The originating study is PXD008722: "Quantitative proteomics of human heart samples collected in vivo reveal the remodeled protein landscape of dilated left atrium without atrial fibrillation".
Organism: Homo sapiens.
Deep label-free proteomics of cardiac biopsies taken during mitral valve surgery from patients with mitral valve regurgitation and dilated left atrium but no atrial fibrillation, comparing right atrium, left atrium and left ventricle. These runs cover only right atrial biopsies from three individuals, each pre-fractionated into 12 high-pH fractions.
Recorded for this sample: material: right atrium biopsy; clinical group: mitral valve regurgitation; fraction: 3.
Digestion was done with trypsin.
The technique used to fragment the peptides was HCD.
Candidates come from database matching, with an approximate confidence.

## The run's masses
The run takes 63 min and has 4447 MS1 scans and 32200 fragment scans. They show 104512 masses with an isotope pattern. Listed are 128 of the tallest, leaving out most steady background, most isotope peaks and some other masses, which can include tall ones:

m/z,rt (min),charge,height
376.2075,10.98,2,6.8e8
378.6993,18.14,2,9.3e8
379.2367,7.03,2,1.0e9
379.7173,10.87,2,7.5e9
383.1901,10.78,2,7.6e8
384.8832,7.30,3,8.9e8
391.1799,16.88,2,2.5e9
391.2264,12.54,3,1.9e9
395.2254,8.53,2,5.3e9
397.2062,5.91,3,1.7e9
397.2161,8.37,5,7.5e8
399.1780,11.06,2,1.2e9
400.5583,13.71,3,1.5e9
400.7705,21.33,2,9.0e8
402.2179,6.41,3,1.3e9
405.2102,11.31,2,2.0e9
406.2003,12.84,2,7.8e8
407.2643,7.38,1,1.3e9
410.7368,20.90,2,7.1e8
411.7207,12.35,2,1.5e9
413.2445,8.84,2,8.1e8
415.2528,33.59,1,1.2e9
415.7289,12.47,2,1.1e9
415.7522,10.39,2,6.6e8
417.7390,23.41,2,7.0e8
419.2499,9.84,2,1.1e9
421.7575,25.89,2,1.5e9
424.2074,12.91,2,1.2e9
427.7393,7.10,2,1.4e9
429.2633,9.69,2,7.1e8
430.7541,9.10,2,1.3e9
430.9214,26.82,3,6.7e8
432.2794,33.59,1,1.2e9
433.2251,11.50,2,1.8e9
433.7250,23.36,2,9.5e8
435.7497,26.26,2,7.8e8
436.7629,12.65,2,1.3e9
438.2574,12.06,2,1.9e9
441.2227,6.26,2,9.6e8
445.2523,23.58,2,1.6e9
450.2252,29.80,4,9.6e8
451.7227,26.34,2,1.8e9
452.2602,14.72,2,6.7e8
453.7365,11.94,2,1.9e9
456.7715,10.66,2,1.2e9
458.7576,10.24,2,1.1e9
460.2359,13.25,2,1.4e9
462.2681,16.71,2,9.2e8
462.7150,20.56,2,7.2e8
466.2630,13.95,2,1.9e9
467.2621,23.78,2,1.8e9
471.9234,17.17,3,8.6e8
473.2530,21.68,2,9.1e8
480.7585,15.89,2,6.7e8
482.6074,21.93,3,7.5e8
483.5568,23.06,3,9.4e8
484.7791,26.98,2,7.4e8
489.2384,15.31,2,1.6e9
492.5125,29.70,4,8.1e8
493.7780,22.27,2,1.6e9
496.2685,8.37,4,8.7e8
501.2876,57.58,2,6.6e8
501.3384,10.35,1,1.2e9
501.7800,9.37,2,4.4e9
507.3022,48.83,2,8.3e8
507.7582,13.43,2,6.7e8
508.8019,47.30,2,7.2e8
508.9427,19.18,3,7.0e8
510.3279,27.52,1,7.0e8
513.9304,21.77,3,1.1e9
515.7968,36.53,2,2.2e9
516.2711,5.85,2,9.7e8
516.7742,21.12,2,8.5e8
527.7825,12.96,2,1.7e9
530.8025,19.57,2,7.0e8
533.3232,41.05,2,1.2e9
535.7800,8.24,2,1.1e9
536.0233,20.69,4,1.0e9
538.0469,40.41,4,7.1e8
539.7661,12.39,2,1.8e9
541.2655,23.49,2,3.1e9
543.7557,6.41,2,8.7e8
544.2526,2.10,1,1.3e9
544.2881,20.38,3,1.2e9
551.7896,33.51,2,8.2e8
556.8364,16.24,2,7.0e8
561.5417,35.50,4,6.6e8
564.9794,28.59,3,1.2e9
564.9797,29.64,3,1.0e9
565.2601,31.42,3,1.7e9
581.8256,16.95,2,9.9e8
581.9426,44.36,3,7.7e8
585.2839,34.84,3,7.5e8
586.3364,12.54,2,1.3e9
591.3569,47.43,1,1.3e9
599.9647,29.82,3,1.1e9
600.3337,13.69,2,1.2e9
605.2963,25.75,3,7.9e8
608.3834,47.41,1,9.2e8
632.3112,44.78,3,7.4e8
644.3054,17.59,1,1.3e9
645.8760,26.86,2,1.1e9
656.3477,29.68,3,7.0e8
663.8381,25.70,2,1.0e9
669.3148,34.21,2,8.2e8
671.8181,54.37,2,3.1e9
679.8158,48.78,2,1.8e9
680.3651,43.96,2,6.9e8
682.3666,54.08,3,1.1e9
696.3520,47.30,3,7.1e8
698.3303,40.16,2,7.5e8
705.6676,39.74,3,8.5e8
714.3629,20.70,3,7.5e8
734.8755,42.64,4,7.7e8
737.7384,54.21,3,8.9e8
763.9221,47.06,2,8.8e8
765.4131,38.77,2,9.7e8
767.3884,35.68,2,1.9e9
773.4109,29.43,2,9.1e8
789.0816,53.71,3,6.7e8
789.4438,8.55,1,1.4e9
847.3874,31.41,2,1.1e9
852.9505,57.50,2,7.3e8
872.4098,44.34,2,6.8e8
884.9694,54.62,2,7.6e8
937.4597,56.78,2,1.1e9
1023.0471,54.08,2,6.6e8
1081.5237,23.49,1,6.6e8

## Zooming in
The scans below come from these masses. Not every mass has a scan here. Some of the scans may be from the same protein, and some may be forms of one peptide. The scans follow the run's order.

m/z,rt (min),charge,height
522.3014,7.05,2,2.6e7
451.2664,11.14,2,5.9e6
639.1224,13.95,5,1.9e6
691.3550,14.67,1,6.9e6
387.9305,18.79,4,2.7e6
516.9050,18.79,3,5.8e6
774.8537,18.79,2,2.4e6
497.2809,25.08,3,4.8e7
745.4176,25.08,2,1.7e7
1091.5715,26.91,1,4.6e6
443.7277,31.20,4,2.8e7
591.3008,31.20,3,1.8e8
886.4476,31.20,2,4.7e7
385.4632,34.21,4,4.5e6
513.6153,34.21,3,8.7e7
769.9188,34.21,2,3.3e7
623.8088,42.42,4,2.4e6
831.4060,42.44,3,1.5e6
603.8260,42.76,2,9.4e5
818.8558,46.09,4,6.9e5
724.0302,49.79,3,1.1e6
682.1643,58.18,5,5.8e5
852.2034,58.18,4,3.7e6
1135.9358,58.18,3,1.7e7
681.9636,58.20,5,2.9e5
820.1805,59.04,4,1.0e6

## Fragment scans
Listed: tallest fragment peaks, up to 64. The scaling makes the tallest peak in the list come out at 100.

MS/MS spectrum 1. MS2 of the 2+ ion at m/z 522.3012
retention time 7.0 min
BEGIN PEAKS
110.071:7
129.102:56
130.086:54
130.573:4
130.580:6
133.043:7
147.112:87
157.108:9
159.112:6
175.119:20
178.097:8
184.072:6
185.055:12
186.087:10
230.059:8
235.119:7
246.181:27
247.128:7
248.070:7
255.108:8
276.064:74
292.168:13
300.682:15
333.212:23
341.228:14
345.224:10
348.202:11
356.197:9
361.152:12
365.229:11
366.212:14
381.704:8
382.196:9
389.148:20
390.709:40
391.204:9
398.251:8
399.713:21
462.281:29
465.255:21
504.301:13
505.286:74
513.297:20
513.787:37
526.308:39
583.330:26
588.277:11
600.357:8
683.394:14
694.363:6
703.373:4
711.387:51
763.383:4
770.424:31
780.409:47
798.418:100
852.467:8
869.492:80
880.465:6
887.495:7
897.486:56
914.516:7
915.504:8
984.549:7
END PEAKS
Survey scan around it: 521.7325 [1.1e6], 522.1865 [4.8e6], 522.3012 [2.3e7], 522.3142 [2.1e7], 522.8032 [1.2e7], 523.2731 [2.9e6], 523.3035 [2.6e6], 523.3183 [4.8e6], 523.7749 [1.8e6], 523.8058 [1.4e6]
Fragment matches: 147.112 is y1+ +K, 246.181 is y2+ +V, 333.212 is y3+ +S, 703.373 is y7+, 887.495 is y9+ +AL, 341.228 is b3+ +RAL, 398.251 is b4+ +G, 526.308 is b5+ +Q, 583.330 is b6+ +G, 292.168 is b6++, 711.387 is b7+ +Q, 356.197 is b7++, 798.418 is b8+ +S, 399.713 is b8++, 897.486 is b9+ +V, 129.102 is y1-H2O+, 130.086 is y1-NH3+, 694.363 is b7-NH3+, 780.409 is b8-H2O+, 390.709 is b8-H2O++, 391.204 is b8-NH3++, 880.465 is b9-NH3+, 683.394 is a7+, 770.424 is a8+, 869.492 is a9+, 513.297 is prec-H2O++, 513.787 is prec-NH3++, 186.087 is internal-GQ
Matches:
1) RALGQGQSVK: high
Protein: Nicotinamide/nicotinic acid mononucleotide adenylyltransferase 3 (NMNAT3, Q96T66)

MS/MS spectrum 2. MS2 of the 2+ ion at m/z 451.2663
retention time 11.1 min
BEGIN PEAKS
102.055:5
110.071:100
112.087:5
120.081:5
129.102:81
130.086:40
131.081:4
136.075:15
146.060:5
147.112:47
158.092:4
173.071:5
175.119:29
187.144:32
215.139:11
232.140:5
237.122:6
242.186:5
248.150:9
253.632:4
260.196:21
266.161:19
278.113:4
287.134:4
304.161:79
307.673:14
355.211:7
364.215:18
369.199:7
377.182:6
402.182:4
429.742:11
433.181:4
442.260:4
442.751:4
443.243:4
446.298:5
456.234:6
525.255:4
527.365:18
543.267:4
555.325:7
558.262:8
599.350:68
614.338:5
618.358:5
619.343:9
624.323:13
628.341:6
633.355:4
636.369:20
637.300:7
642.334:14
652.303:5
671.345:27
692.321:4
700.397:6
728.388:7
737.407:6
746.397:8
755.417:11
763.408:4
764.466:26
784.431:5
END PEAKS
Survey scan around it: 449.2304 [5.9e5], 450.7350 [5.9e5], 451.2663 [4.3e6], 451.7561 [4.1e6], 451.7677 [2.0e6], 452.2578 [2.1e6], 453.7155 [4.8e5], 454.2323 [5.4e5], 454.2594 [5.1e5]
Fragment matches: 147.112 is y1+ +K, 260.196 is y2+ +L, 446.298 is y4+ +SV, 636.369 is y5+ +W[Trp->Kynurenin], 764.466 is y6+ +K, 266.161 is b2+ +HK, 456.234 is b3+ +W[Trp->Kynurenin], 543.267 is b4+ +S, 642.334 is b5+ +V, 755.417 is b6+ +L, 129.102 is y1-H2O+, 130.086 is y1-NH3+, 242.186 is y2-H2O+, 215.139 is y4-NH3++, 618.358 is y5-H2O+, 619.343 is y5-NH3+, 248.150 is b2-H2O+, 525.255 is b4-H2O+, 624.323 is b5-H2O+, 737.407 is b6-H2O+, 614.338 is a5+, 442.260 is prec-H2O++, 442.751 is prec-NH3++, 278.113 is internal-W[Trp->Kynurenin]S, 377.182 is internal-W[Trp->Kynurenin]SV, 110.071 is immonium H
Matches:
1) HKW[Trp->Kynurenin]SVLK: fairly high
Protein: Cytochrome c1, heme protein, mitochondrial (CYC1, P08574)

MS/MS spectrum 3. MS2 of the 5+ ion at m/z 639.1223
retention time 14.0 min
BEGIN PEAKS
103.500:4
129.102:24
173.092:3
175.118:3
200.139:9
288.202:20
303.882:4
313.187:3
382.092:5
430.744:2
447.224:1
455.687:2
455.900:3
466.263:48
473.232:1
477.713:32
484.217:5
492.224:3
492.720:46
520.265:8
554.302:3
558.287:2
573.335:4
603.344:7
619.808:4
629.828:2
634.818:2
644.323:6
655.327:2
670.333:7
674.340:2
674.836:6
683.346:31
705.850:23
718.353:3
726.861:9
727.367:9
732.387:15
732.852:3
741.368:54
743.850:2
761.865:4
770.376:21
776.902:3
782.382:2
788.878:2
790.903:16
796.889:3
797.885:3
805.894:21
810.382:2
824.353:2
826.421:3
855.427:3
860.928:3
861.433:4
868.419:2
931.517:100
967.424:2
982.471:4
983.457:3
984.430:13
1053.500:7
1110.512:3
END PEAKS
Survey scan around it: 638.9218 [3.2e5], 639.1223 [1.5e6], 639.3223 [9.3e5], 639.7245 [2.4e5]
Fragment matches: 554.302 is y5+, 683.346 is y6+ +E, 868.419 is y8+ +GQ, 982.471 is y9+ +N, 1053.500 is y10+ +A, 634.818 is y12++ +SK, 455.900 is y13+++ +P, 726.861 is y14++ +S, 770.376 is y15++ +S, 805.894 is y16++ +A, 855.427 is y17++ +V, 173.092 is b2+ +TA, 558.287 is b6+, 670.333 is b14++, 447.224 is b14+++, 705.850 is b15++ +A, 741.368 is b16++ +A, 790.903 is b17++ +V, 826.421 is b18++ +A, 129.102 is y1-H2O+, 674.340 is y13-H2O++, 674.836 is y13-NH3++, 718.353 is y14-NH3++, 761.865 is y15-NH3++, 796.889 is y16-H2O++, 520.265 is b11-NH3++, 732.852 is b16-NH3++, 782.382 is b17-NH3++, 860.928 is b19-H2O++, 313.187 is internal-PSK, 727.367 is y14++ isotope, 861.433 is b19-H2O++ isotope
Matches:
1) TAAKGEAAAERPGEAAVASSPSKANGQENGHVK via the M+1 peak: fairly high
Protein: Myristoylated alanine-rich C-kinase substrate (MARCKS, P29966)

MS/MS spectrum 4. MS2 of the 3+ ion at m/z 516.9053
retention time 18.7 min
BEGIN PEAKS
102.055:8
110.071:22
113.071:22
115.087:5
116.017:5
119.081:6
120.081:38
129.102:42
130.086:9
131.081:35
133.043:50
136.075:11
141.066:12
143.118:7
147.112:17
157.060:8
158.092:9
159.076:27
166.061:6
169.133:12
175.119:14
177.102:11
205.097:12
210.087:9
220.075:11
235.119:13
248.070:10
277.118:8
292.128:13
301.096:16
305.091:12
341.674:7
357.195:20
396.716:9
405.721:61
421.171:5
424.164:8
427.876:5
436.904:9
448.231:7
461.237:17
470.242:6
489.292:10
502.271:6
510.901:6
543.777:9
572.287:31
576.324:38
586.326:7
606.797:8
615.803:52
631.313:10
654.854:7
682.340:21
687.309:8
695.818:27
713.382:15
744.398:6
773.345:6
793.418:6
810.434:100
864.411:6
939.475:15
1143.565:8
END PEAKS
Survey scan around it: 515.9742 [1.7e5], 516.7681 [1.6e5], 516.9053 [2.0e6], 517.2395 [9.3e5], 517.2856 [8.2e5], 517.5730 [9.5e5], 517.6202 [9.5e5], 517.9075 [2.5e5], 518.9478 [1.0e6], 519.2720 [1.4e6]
Fragment matches: 147.112 is y1+ +K, 489.292 is y3+ +WR, 576.324 is y4+ +S, 713.382 is y5+ +H, 357.195 is y5++, 810.434 is y6+ +P, 405.721 is y6++, 939.475 is y7+ +E, 470.242 is y7++, 543.777 is y8++ +F, 1143.565 is y9+ +G, 572.287 is y9++, 615.803 is y10++ +S, 695.818 is y11++ +C[Carbamidomethyl], 159.076 is b2+ +GT, 129.102 is y1-H2O+, 130.086 is y1-NH3+, 396.716 is y6-H2O++, 461.237 is y7-H2O++, 606.797 is y10-H2O++, 687.309 is y11-NH3++, 141.066 is b2-H2O+, 301.096 is b3-H2O+, 131.081 is a2+, 510.901 is prec-H2O+++, 177.102 is internal-GF-CO, 205.097 is internal-GF, 220.075 is internal-C[Carbamidomethyl]S-CO, 235.119 is internal-PH, 248.070 is internal-C[Carbamidomethyl]S, 277.118 is internal-FE, 292.128 is internal-SGF, 305.091 is internal-C[Carbamidomethyl]SG, 421.171 is internal-SGFE, 102.055 is immonium E, 110.071 is immonium H, 120.081 is immonium F, 133.043 is immonium C(cam)
Matches:
1) GTC[Carbamidomethyl]SGFEPHSWRK: high
Protein: LIM and cysteine-rich domains protein 1 (LMCD1, Q9NZU5)

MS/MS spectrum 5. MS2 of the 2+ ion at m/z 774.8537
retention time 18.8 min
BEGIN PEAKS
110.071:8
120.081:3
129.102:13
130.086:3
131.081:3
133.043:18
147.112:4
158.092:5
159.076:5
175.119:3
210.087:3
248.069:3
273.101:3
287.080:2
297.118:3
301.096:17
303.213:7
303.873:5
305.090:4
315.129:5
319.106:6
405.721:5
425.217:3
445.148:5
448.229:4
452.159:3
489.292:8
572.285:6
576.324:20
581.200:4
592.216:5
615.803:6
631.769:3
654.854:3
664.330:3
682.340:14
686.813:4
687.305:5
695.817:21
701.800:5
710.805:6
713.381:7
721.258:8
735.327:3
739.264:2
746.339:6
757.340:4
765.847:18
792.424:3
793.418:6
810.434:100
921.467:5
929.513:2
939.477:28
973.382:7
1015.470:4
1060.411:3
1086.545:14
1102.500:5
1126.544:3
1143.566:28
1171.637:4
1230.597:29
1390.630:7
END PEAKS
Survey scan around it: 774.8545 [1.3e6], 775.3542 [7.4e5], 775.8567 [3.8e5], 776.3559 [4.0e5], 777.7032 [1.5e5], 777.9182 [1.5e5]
The same neutral mass as scan 4, at another charge and at about the same time. Shared peaks include that scan's y5+, y6+, y6++, y7+, y9+, y9++, y10++ and y11++.
Fragment matches: 147.112 is y1+ +K, 303.213 is y2+ +R, 489.292 is y3+ +W, 576.324 is y4+ +S, 713.381 is y5+ +H, 810.434 is y6+ +P, 405.721 is y6++, 939.477 is y7+ +E, 1086.545 is y8+ +F, 1143.566 is y9+ +G, 572.285 is y9++, 1230.597 is y10+ +S, 615.803 is y10++, 1390.630 is y11+ +C[Carbamidomethyl], 695.817 is y11++, 746.339 is y12++ +T, 159.076 is b2+ +GT, 319.106 is b3+ +C[Carbamidomethyl], 739.264 is b7+, 973.382 is b9+ +PH, 1060.411 is b10+ +S, 701.800 is b12++ +WR, 129.102 is y1-H2O+, 130.086 is y1-NH3+, 792.424 is y6-H2O+, 921.467 is y7-H2O+, 1126.544 is y9-NH3+, 686.813 is y11-H2O++, 687.305 is y11-NH3++, 301.096 is b3-H2O+, 445.148 is b5-H2O+, 592.216 is b6-H2O+, 721.258 is b7-H2O+, 131.081 is a2+, 765.847 is prec-H2O++, 248.069 is internal-C[Carbamidomethyl]S, 287.080 is internal-C[Carbamidomethyl]SG-H2O, 305.090 is internal-C[Carbamidomethyl]SG, 452.159 is internal-C[Carbamidomethyl]SGF, 664.330 is internal-PHSWR, 110.071 is immonium H, 120.081 is immonium F, 133.043 is immonium C(cam)
Matches:
1) GTC[Carbamidomethyl]SGFEPHSWRK: high
Protein: LIM and cysteine-rich domains protein 1 (LMCD1, Q9NZU5)

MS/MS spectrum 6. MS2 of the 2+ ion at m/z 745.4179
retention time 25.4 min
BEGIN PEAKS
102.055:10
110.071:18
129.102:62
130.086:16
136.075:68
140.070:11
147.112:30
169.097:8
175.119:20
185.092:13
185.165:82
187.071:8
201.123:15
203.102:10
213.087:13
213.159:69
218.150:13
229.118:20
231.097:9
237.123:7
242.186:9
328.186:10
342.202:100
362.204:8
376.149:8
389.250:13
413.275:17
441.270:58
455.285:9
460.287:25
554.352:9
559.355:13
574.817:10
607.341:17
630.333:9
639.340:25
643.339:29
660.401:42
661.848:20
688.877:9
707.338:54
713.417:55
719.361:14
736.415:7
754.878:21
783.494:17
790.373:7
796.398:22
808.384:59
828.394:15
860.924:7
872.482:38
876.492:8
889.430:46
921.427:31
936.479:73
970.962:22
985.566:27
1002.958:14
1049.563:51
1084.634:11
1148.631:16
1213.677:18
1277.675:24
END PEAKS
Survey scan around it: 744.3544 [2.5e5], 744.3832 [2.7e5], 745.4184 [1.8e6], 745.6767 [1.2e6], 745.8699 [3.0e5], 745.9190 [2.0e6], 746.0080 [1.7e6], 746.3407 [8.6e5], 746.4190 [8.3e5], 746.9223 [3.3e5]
Fragment matches: 147.112 is y1+ +K, 362.204 is y3+ +SQ, 707.338 is y6+ +PM[Oxidation]T, 808.384 is y7+ +T, 936.479 is y8+ +K, 1049.563 is y9+ +I, 1148.631 is y10+ +V, 574.817 is y10++, 1277.675 is y11+ +E, 639.340 is y11++, 688.877 is y12++ +V, 213.159 is b2+ +LV, 342.202 is b3+ +E, 441.270 is b4+ +V, 554.352 is b5+ +I, 783.494 is b7+ +KT, 129.102 is y1-H2O+, 130.086 is y1-NH3+, 643.339 is y6-CH4SO+, 790.373 is y7-H2O+, 872.482 is y8-CH4SO+, 985.566 is y9-CH4SO+, 1084.634 is y10-CH4SO+, 1213.677 is y11-CH4SO+, 607.341 is y11-CH4SO++, 630.333 is y11-H2O++, 185.165 is a2+, 413.275 is a4+, 713.417 is prec-CH4SO++, 736.415 is prec-H2O++, 201.123 is internal-VE-CO, 229.118 is internal-VE, 242.186 is internal-IK, 328.186 is internal-VEV, 102.055 is immonium E
Matches:
1) LVEVIKTPM[Oxidation]TSQK: high
Protein: Hydroxyacyl-coenzyme A dehydrogenase, mitochondrial (HADH, Q16836)

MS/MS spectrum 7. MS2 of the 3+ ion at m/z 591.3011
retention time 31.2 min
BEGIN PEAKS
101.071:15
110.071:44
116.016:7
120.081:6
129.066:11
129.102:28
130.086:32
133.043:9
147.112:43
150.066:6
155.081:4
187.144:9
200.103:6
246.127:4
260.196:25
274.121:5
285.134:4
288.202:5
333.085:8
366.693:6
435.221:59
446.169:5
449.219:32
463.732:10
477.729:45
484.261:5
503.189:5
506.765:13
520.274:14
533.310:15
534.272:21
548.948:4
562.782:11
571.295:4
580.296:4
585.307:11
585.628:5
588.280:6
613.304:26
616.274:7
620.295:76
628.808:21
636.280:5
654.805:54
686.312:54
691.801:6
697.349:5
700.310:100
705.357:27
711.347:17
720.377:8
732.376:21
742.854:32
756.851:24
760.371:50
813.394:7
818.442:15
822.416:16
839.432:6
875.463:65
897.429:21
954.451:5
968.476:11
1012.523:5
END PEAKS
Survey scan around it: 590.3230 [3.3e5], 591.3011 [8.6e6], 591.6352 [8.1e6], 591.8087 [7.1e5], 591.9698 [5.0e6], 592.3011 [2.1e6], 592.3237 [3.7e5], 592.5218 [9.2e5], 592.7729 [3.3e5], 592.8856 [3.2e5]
Fragment matches: 147.112 is y1+ +K, 260.196 is y2+ +I, 187.144 is y3++ +I, 533.310 is y4+ +C[Carbamidomethyl], 705.357 is y6+ +GD, 818.442 is y7+ +L, 875.463 is y8+ +G, 1012.523 is y9+ +H, 506.765 is y9++, 580.296 is y10++ +F, 822.416 is y14++, 129.066 is b2+ +GA, 200.103 is b3+ +A, 484.261 is b5+ +QR, 613.304 is b6+ +E, 760.371 is b7+ +F, 897.429 is b8+ +H, 449.219 is b8++, 954.451 is b9+ +G, 477.729 is b9++, 534.272 is b10++ +L, 562.782 is b11++ +G, 620.295 is b12++ +D, 700.310 is b13++ +C[Carbamidomethyl], 756.851 is b14++ +I, 813.394 is b15++ +I, 129.102 is y1-H2O+, 130.086 is y1-NH3+, 571.295 is y10-H2O++, 691.801 is b13-NH3++, 101.071 is a2+, 585.307 is a6+, 732.376 is a7+, 585.628 is prec-NH3+++, 246.127 is internal-C[Carbamidomethyl]I-CO, 274.121 is internal-C[Carbamidomethyl]I, 285.134 is internal-FH, 333.085 is internal-GDC[Carbamidomethyl], 446.169 is internal-LGDC[Carbamidomethyl], 110.071 is immonium H, 120.081 is immonium F, 133.043 is immonium C(cam)
Matches:
1) GAAQREFHGLGDC[Carbamidomethyl]IIK: high
Protein: ADP/ATP translocase 1 (SLC25A4, P12235)

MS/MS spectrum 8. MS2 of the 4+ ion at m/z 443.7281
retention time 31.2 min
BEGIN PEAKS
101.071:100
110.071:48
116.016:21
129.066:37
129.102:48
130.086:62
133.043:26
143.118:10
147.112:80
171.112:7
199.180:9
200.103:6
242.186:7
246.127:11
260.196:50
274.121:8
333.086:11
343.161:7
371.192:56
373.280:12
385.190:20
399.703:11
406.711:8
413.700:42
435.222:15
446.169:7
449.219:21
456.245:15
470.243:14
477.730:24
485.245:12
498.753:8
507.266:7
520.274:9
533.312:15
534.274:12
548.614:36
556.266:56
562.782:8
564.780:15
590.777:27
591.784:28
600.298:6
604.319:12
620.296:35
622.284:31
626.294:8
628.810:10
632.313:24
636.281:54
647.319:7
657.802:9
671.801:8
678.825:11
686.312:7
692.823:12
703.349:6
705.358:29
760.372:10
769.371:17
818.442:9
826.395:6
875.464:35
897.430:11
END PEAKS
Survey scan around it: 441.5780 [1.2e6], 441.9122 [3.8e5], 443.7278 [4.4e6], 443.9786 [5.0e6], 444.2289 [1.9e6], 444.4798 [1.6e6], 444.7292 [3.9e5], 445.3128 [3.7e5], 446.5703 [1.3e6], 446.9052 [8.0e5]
The same neutral mass as scan 7, at another charge and at about the same time. Recurring here: scan 7's b11++, b12++, y1+, y2+, y4+, y6+, y7+ and y8+.
Fragment matches: 147.112 is y1+ +K, 260.196 is y2+ +I, 373.280 is y3+ +I, 533.312 is y4+ +C[Carbamidomethyl], 705.358 is y6+ +GD, 818.442 is y7+ +L, 875.464 is y8+ +G, 548.614 is y14+++, 129.066 is b2+ +GA, 200.103 is b3+ +A, 760.372 is b7+, 897.430 is b8+ +H, 449.219 is b8++, 477.730 is b9++ +G, 534.274 is b10++ +L, 562.782 is b11++ +G, 620.296 is b12++ +D, 129.102 is y1-H2O+, 130.086 is y1-NH3+, 242.186 is y2-H2O+, 101.071 is a2+, 143.118 is internal-GL-CO, 171.112 is internal-GL, 246.127 is internal-C[Carbamidomethyl]I-CO, 274.121 is internal-C[Carbamidomethyl]I, 333.086 is internal-GDC[Carbamidomethyl], 343.161 is internal-GLGD, 446.169 is internal-LGDC[Carbamidomethyl], 485.245 is internal-AQRE, 110.071 is immonium H, 133.043 is immonium C(cam)
Matches:
1) GAAQREFHGLGDC[Carbamidomethyl]IIK: high
Protein: ADP/ATP translocase 1 (SLC25A4, P12235)

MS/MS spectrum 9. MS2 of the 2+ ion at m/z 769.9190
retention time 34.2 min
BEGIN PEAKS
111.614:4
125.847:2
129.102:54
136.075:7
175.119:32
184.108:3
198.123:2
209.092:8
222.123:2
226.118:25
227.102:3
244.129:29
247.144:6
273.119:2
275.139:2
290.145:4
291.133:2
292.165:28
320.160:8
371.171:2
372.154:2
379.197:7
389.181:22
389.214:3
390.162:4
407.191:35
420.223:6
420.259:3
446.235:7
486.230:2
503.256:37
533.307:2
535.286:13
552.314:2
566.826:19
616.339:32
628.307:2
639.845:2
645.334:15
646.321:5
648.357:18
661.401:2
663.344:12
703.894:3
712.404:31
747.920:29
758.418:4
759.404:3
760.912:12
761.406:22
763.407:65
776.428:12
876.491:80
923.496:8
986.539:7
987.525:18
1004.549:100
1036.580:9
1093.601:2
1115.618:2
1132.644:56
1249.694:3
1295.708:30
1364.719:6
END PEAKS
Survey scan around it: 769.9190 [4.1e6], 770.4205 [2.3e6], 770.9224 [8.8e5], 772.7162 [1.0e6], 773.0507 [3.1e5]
Fragment matches: 175.119 is y1+ +R, 290.145 is y2+ +D, 389.214 is y3+ +V, 446.235 is y4+ +G, 503.256 is y5+ +G, 616.339 is y6+ +L, 763.407 is y7+ +F, 876.491 is y8+ +L, 1004.549 is y9+ +Q, 1132.644 is y10+ +K, 566.826 is y10++, 1295.708 is y11+ +Y, 648.357 is y11++, 712.404 is y12++ +K, 244.129 is b2+ +DK, 407.191 is b3+ +Y, 535.286 is b4+ +K, 663.344 is b5+ +Q, 776.428 is b6+ +L, 923.496 is b7+ +F, 1036.580 is b8+ +L, 1093.601 is b9+ +G, 1249.694 is b11+ +GV, 1364.719 is b12+ +D, 273.119 is y2-NH3+, 486.230 is y5-NH3+, 986.539 is y9-H2O+, 987.525 is y9-NH3+, 1115.618 is y10-NH3+, 639.845 is y11-NH3++, 703.894 is y12-NH3++, 226.118 is b2-H2O+, 227.102 is b2-NH3+, 389.181 is b3-H2O+, 390.162 is b3-NH3+, 645.334 is b5-H2O+, 646.321 is b5-NH3+, 758.418 is b6-H2O+, 759.404 is b6-NH3+, 379.197 is a3+, 760.912 is prec-H2O++, 761.406 is prec-NH3++, 292.165 is internal-KY, 420.223 is internal-YKQ, 420.259 is internal-KYK, 533.307 is internal-YKQL, 136.075 is immonium Y
Matches:
1) DKYKQLFLGGVDR: high
Protein: ADP/ATP translocase 1 (SLC25A4, P12235)

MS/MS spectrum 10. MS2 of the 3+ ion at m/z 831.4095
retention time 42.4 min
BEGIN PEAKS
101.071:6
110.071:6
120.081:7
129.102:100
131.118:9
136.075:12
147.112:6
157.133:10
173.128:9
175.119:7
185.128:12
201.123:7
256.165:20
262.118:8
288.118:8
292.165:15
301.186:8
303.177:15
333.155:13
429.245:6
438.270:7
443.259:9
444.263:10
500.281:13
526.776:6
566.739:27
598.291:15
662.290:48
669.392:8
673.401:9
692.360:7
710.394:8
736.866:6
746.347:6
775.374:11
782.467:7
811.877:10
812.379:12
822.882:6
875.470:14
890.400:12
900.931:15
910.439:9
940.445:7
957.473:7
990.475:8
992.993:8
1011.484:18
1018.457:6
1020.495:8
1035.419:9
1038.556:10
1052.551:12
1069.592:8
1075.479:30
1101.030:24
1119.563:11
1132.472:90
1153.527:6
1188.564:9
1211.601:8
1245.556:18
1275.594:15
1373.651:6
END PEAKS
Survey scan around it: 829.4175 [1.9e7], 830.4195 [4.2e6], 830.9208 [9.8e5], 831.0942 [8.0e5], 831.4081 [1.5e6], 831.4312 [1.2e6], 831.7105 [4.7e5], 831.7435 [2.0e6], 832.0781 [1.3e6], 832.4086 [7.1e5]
Fragment matches: 147.112 is y1+ +K, 301.186 is y3+ +GP, 429.245 is y4+ +Q, 500.281 is y5+ +A, 746.347 is y7+ +MD, 1035.419 is y9+ +C[Carbamidomethyl]E, 1132.472 is y10+ +P, 566.739 is y10++, 1245.556 is y11+ +L, 1373.651 is y12+ +K, 736.866 is y13++ +V, 822.882 is y15++ +GD, 900.931 is y17++ +GV, 957.473 is y18++ +L, 992.993 is y19++ +A, 1101.030 is y21++ +SE, 292.165 is b2+ +YK, 692.360 is b6+, 1020.495 is b10+, 1119.563 is b11+ +V, 129.102 is y1-H2O+, 288.118 is internal-SEA, 101.071 is immonium Q, 136.075 is immonium Y
Matches:
1) YKSEALGVGDVKLPC[Carbamidomethyl]EMDAQGPK: high
Protein: Testin (TES, Q9UGI8)

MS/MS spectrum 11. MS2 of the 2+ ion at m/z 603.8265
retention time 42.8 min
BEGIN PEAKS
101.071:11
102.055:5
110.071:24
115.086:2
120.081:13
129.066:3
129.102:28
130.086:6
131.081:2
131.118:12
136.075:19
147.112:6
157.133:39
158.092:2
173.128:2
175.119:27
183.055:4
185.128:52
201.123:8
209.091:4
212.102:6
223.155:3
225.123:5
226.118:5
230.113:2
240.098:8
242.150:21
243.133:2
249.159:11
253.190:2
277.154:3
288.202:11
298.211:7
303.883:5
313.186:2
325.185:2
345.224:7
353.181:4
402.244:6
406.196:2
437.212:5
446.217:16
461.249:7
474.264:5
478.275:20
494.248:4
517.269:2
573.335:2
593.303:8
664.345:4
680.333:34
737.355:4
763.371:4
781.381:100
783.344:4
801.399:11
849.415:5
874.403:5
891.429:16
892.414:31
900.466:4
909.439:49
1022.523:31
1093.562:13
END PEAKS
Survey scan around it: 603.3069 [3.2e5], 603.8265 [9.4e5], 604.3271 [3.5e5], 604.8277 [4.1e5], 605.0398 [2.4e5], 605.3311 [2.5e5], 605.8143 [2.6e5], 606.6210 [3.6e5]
Fragment matches: 175.119 is y1+ +R, 288.202 is y2+ +I, 478.275 is y3+ +W[Trp->Kynurenin], 593.303 is y4+ +D, 680.333 is y5+ +S, 781.381 is y6+ +T, 909.439 is y7+ +Q, 1022.523 is y8+ +L, 1093.562 is y9+ +A, 185.128 is b2+ +LA, 298.211 is b3+ +L, 158.092 is y1-NH3+, 461.249 is y3-NH3+, 763.371 is y6-H2O+, 891.429 is y7-H2O+, 892.414 is y7-NH3+, 446.217 is y7-H2O++, 157.133 is a2+, 212.102 is internal-QT-H2O, 230.113 is internal-QT, 242.150 is internal-LQ, 313.186 is internal-ALQ, 101.071 is immonium Q
Matches:
1) LALQTSDW[Trp->Kynurenin]IR: fairly high
Protein: Nicotinamide/nicotinic acid mononucleotide adenylyltransferase 3 (NMNAT3, Q96T66)

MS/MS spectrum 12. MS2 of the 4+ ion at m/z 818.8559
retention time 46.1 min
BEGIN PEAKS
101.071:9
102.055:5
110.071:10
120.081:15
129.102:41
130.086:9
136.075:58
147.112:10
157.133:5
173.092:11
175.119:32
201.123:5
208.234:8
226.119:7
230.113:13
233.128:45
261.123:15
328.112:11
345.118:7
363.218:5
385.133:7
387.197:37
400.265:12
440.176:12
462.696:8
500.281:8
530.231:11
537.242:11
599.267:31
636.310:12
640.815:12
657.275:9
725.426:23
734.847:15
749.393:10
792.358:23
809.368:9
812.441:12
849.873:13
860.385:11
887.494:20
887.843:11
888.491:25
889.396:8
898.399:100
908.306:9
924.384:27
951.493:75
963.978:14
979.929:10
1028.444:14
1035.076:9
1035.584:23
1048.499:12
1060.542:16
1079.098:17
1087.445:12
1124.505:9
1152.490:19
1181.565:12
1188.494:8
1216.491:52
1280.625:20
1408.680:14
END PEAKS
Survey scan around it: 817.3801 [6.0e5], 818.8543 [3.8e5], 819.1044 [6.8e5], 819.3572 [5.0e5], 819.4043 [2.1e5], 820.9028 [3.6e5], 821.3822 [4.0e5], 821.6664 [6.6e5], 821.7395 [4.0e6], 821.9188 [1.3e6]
Fragment matches: 175.119 is y1+ +R, 387.197 is y3+ +PD, 500.281 is y4+ +L, 725.426 is y6+ +PK, 363.218 is y6++, 888.491 is y7+ +Y, 1060.542 is y9+ +GD, 1280.625 is y11+ +GY, 640.815 is y11++, 734.847 is y13++ +GM, 792.358 is y14++ +D, 849.873 is y15++ +D, 898.399 is y16++ +P, 599.267 is y16+++, 979.929 is y17++ +Y, 924.384 is b7+, 462.696 is b7++, 1087.445 is b8+ +Y, 1216.491 is b9+ +E, 657.275 is b10++ +P, 889.396 is y16-H2O++, 860.385 is b7-CH4SO+, 1152.490 is b9-CH4SO+, 1188.494 is a9+, 233.128 is internal-PY-CO, 261.123 is internal-PY, 328.112 is internal-PDD, 385.133 is internal-PDDG, 102.055 is immonium E, 136.075 is immonium Y
Matches:
1) YNM[Oxidation]RVEDYEPYPDDGMGYGDYPKLPDR via the M+1 peak: high
Protein: NADH dehydrogenase [ubiquinone] 1 beta subcomplex subunit 8, mitochondrial (NDUFB8, O95169)

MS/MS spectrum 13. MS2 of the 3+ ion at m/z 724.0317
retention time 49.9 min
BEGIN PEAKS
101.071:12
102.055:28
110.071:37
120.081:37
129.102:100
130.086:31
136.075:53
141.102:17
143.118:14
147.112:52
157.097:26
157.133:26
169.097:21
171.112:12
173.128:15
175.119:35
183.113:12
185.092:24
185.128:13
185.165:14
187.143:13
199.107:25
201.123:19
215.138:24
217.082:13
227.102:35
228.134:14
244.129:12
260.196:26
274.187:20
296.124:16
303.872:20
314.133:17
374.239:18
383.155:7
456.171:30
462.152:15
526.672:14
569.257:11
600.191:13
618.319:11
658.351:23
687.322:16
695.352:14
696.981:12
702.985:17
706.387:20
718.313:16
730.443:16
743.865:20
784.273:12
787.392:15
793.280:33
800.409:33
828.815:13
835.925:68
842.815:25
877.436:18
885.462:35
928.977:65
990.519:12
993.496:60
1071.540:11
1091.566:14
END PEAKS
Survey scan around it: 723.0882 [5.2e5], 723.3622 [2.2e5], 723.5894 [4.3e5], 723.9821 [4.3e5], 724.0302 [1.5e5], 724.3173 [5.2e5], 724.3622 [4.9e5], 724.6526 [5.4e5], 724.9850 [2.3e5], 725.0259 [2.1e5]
Fragment matches: 175.119 is y1+ +R, 274.187 is y2+ +V, 658.351 is y6+, 787.392 is y7+ +E, 687.322 is y11++, 743.865 is y12++ +I, 800.409 is y13++ +L, 835.925 is y14++ +A, 885.462 is y15++ +V, 928.977 is y16++ +S, 993.496 is y17++ +E, 185.092 is b2+ +SP, 314.133 is b3+ +E, 244.129 is y4-NH3++, 296.124 is b3-H2O+, 383.155 is b4-H2O+, 157.097 is a2+, 102.055 is immonium E
Matches:
1) SPESVALIWERDEPGTEVR: high
Protein: Acetyl-coenzyme A synthetase 2-like, mitochondrial (ACSS1, Q9NUB1)

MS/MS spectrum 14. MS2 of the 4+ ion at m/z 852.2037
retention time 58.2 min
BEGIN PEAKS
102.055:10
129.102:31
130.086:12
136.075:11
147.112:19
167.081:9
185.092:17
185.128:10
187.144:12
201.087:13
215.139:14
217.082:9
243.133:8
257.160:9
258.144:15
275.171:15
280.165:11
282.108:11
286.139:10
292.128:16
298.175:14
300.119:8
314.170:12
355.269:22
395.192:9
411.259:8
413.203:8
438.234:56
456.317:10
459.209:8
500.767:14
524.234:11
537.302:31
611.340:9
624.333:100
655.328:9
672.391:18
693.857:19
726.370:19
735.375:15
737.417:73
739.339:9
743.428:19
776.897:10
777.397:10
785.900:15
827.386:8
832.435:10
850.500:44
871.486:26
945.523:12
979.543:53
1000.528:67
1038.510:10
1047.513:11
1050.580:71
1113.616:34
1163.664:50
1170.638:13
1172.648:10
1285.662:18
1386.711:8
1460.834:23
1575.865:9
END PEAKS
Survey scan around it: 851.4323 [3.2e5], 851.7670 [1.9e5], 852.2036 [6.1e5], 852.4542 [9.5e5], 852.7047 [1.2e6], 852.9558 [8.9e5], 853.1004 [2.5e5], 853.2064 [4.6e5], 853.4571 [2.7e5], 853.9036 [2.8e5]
Fragment matches: 147.112 is y1+ +K, 275.171 is y2+ +Q, 438.234 is y3+ +Y, 537.302 is y4+ +V, 624.333 is y5+ +S, 737.417 is y6+ +L, 850.500 is y7+ +I, 979.543 is y8+ +E, 1050.580 is y9+ +A, 1163.664 is y10+ +I, 1460.834 is y13+ +PSI, 1575.865 is y14+ +D, 355.269 is b3+ +KII, 456.317 is b4+ +T, 672.391 is b6+ +SE, 743.428 is b7+ +A, 871.486 is b8+ +Q, 1000.528 is b9+ +E, 500.767 is b9++, 1113.616 is b10+ +L, 1170.638 is b11+ +G, 1285.662 is b12+ +D, 1386.711 is b13+ +T, 693.857 is b13++, 129.102 is y1-H2O+, 130.086 is y1-NH3+, 257.160 is y2-H2O+, 258.144 is y2-NH3+, 735.375 is b14-H2O++, 785.900 is b15-H2O++, 167.081 is internal-PS-H2O, 185.092 is internal-PS, 185.128 is internal-IA, 187.144 is internal-IT-CO, 201.087 is internal-EA, 215.139 is internal-IT, 217.082 is internal-SE, 243.133 is internal-EL, 280.165 is internal-PSI-H2O, 282.108 is internal-DPS-H2O, 286.139 is internal-LGD, 292.128 is internal-YQ, 298.175 is internal-PSI, 300.119 is internal-DPS, 314.170 is internal-IAE, 411.259 is internal-PSII, 413.203 is internal-DPSI, 459.209 is internal-TLED, 611.340 is internal-PSIIAE, 102.055 is immonium E, 136.075 is immonium Y
Matches:
1) KIITSEAQELGDTTTLEDPSIIAEILSVYQK: high
Protein: Acetyl-coenzyme A synthetase 2-like, mitochondrial (ACSS1, Q9NUB1)

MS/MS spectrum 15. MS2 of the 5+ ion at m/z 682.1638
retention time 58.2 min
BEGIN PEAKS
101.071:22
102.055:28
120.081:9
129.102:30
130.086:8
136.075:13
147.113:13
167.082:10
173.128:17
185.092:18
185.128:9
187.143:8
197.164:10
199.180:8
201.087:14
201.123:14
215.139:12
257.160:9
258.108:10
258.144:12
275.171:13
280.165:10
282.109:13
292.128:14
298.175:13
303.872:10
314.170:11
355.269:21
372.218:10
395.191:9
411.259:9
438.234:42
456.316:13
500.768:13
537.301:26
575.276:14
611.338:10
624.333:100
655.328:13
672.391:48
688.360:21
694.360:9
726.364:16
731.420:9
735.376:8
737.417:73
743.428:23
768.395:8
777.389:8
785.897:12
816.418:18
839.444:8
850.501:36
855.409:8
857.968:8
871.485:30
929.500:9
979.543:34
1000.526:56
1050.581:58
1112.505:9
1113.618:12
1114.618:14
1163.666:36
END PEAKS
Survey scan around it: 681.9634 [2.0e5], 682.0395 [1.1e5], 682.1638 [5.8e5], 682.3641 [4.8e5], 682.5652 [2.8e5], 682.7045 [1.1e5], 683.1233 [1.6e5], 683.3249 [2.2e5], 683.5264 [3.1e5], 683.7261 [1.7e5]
Fragment matches: 147.113 is y1+ +K, 275.171 is y2+ +Q, 438.234 is y3+ +Y, 537.301 is y4+ +V, 624.333 is y5+ +S, 737.417 is y6+ +L, 850.501 is y7+ +I, 979.543 is y8+ +E, 1050.581 is y9+ +A, 1163.666 is y10+ +I, 355.269 is b3+ +KII, 456.316 is b4+ +T, 672.391 is b6+ +SE, 743.428 is b7+ +A, 372.218 is b7++, 871.485 is b8+ +Q, 1000.526 is b9+ +E, 500.768 is b9++, 1113.618 is b10+ +L, 129.102 is y1-H2O+, 130.086 is y1-NH3+, 257.160 is y2-H2O+, 258.144 is y2-NH3+, 735.376 is b14-H2O++, 785.897 is b15-H2O++, 167.082 is internal-PS-H2O, 173.128 is internal-SI-CO, 185.092 is internal-PS, 185.128 is internal-IA, 187.143 is internal-IT-CO, 201.087 is internal-EA, 201.123 is internal-SI, 215.139 is internal-IT, 258.108 is internal-QE, 280.165 is internal-PSI-H2O, 292.128 is internal-YQ, 298.175 is internal-PSI, 314.170 is internal-IAE, 411.259 is internal-PSII, 611.338 is internal-PSIIAE, 101.071 is immonium Q, 102.055 is immonium E, 136.075 is immonium Y, 1114.618 is b10+ isotope
Matches:
1) KIITSEAQELGDTTTLEDPSIIAEILSVYQK via the M+1 peak: high
Protein: Acetyl-coenzyme A synthetase 2-like, mitochondrial (ACSS1, Q9NUB1)

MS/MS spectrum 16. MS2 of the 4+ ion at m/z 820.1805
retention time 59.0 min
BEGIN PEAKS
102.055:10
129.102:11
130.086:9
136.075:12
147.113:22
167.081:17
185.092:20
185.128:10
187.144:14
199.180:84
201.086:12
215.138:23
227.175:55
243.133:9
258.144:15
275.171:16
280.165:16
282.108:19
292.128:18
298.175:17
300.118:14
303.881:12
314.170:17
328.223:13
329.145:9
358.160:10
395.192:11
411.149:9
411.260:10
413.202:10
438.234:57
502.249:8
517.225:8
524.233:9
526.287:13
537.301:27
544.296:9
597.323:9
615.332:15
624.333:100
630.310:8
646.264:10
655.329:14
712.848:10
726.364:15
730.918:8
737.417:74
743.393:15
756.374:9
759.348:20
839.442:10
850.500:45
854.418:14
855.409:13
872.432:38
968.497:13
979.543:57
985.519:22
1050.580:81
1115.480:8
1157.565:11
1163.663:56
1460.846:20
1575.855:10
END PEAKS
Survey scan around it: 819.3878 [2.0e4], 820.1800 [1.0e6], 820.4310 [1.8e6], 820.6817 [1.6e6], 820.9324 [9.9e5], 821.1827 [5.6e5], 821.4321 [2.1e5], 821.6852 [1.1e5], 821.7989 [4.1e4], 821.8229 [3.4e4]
Compared with scan 14, this peptide measures about 128.09 Da lighter. The peaks in common include that scan's y4+, y5+, y6+, y7+, y8+, y9+, y10+ and y14+. Shifted by that mass: scan 14's b3+ to 227.175 (b2+ here), b4+ to 328.223 (b3+ here), b6+ to 544.296 (b5+ here), b7+ to 615.332 (b6+ here), b8+ to 743.393 (b7+ here).
Fragment matches: 147.113 is y1+ +K, 275.171 is y2+ +Q, 438.234 is y3+ +Y, 537.301 is y4+ +V, 624.333 is y5+ +S, 737.417 is y6+ +L, 850.500 is y7+ +I, 979.543 is y8+ +E, 1050.580 is y9+ +A, 1163.663 is y10+ +I, 730.918 is y13++ +PSI, 1575.855 is y14+ +D, 227.175 is b2+ +II, 328.223 is b3+ +T, 544.296 is b5+ +SE, 615.332 is b6+ +A, 743.393 is b7+ +Q, 872.432 is b8+ +E, 985.519 is b9+ +L, 1157.565 is b11+ +GD, 129.102 is y1-H2O+, 130.086 is y1-NH3+, 258.144 is y2-NH3+, 526.287 is b5-H2O+, 597.323 is b6-H2O+, 726.364 is b7-NH3+, 854.418 is b8-H2O+, 855.409 is b8-NH3+, 968.497 is b9-NH3+, 199.180 is a2+, 167.081 is internal-PS-H2O, 185.092 is internal-PS, 185.128 is internal-IA, 187.144 is internal-IT-CO, 201.086 is internal-EA, 215.138 is internal-IT, 243.133 is internal-EL, 280.165 is internal-PSI-H2O, 282.108 is internal-DPS-H2O, 292.128 is internal-YQ, 298.175 is internal-PSI, 300.118 is internal-DPS, 314.170 is internal-IAE, 329.145 is internal-EAQ, 358.160 is internal-LED, 411.260 is internal-PSII, 413.202 is internal-DPSI, 102.055 is immonium E, 136.075 is immonium Y
Matches:
1) IITSEAQELGDTTTLEDPSIIAEILSVYQK: high
Protein: Acetyl-coenzyme A synthetase 2-like, mitochondrial (ACSS1, Q9NUB1)

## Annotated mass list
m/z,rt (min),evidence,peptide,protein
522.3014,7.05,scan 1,RALGQGQSVK,NMNAT3
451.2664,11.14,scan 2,HKW[Trp->Kynurenin]SVLK,CYC1
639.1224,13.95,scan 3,TAAKGEAAAERPGEAAVASSPSKANGQENGHVK via the M+1 peak,MARCKS
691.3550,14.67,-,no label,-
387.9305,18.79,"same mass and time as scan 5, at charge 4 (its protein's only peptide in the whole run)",GTC[Carbamidomethyl]SGFEPHSWRK,LMCD1 (rests on one peptide)
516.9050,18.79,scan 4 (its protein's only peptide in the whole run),GTC[Carbamidomethyl]SGFEPHSWRK,LMCD1 (rests on one peptide)
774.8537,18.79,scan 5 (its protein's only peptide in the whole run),GTC[Carbamidomethyl]SGFEPHSWRK,LMCD1 (rests on one peptide)
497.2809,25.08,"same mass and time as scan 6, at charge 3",LVEVIKTPM[Oxidation]TSQK,HADH
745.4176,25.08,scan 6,LVEVIKTPM[Oxidation]TSQK,HADH
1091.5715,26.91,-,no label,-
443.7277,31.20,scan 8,GAAQREFHGLGDC[Carbamidomethyl]IIK,SLC25A4
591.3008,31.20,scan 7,GAAQREFHGLGDC[Carbamidomethyl]IIK,SLC25A4
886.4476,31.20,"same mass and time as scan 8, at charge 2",GAAQREFHGLGDC[Carbamidomethyl]IIK,SLC25A4
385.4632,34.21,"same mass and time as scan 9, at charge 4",DKYKQLFLGGVDR,SLC25A4
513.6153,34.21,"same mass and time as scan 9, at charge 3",DKYKQLFLGGVDR,SLC25A4
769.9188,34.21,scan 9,DKYKQLFLGGVDR,SLC25A4
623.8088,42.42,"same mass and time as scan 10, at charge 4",YKSEALGVGDVKLPC[Carbamidomethyl]EMDAQGPK,TES
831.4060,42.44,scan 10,YKSEALGVGDVKLPC[Carbamidomethyl]EMDAQGPK,TES
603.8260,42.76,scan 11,LALQTSDW[Trp->Kynurenin]IR,NMNAT3
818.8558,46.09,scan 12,YNM[Oxidation]RVEDYEPYPDDGMGYGDYPKLPDR via the M+1 peak,NDUFB8
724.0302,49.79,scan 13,SPESVALIWERDEPGTEVR,ACSS1
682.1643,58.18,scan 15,KIITSEAQELGDTTTLEDPSIIAEILSVYQK via the M+1 peak,ACSS1
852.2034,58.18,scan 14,KIITSEAQELGDTTTLEDPSIIAEILSVYQK,ACSS1
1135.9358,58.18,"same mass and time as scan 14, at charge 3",KIITSEAQELGDTTTLEDPSIIAEILSVYQK,ACSS1
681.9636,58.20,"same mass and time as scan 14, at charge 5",KIITSEAQELGDTTTLEDPSIIAEILSVYQK,ACSS1
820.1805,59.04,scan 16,IITSEAQELGDTTTLEDPSIIAEILSVYQK,ACSS1

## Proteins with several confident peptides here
- Scans 1 and 11: 2 peptides of Nicotinamide/nicotinic acid mononucleotide adenylyltransferase 3 (NMNAT3, Q96T66). These scans cover residues 70-79 and 207-216 of its 252 residues.
- Scans 7, 8 and 9: 2 peptides of ADP/ATP translocase 1 (SLC25A4, P12235). These scans cover residues 93-105 and 148-163 of its 298 residues.
- Scans 13, 14, 15 and 16: 3 peptides of Acetyl-coenzyme A synthetase 2-like, mitochondrial (ACSS1, Q9NUB1). These scans cover residues 122-140 and 650-680 of its 689 residues.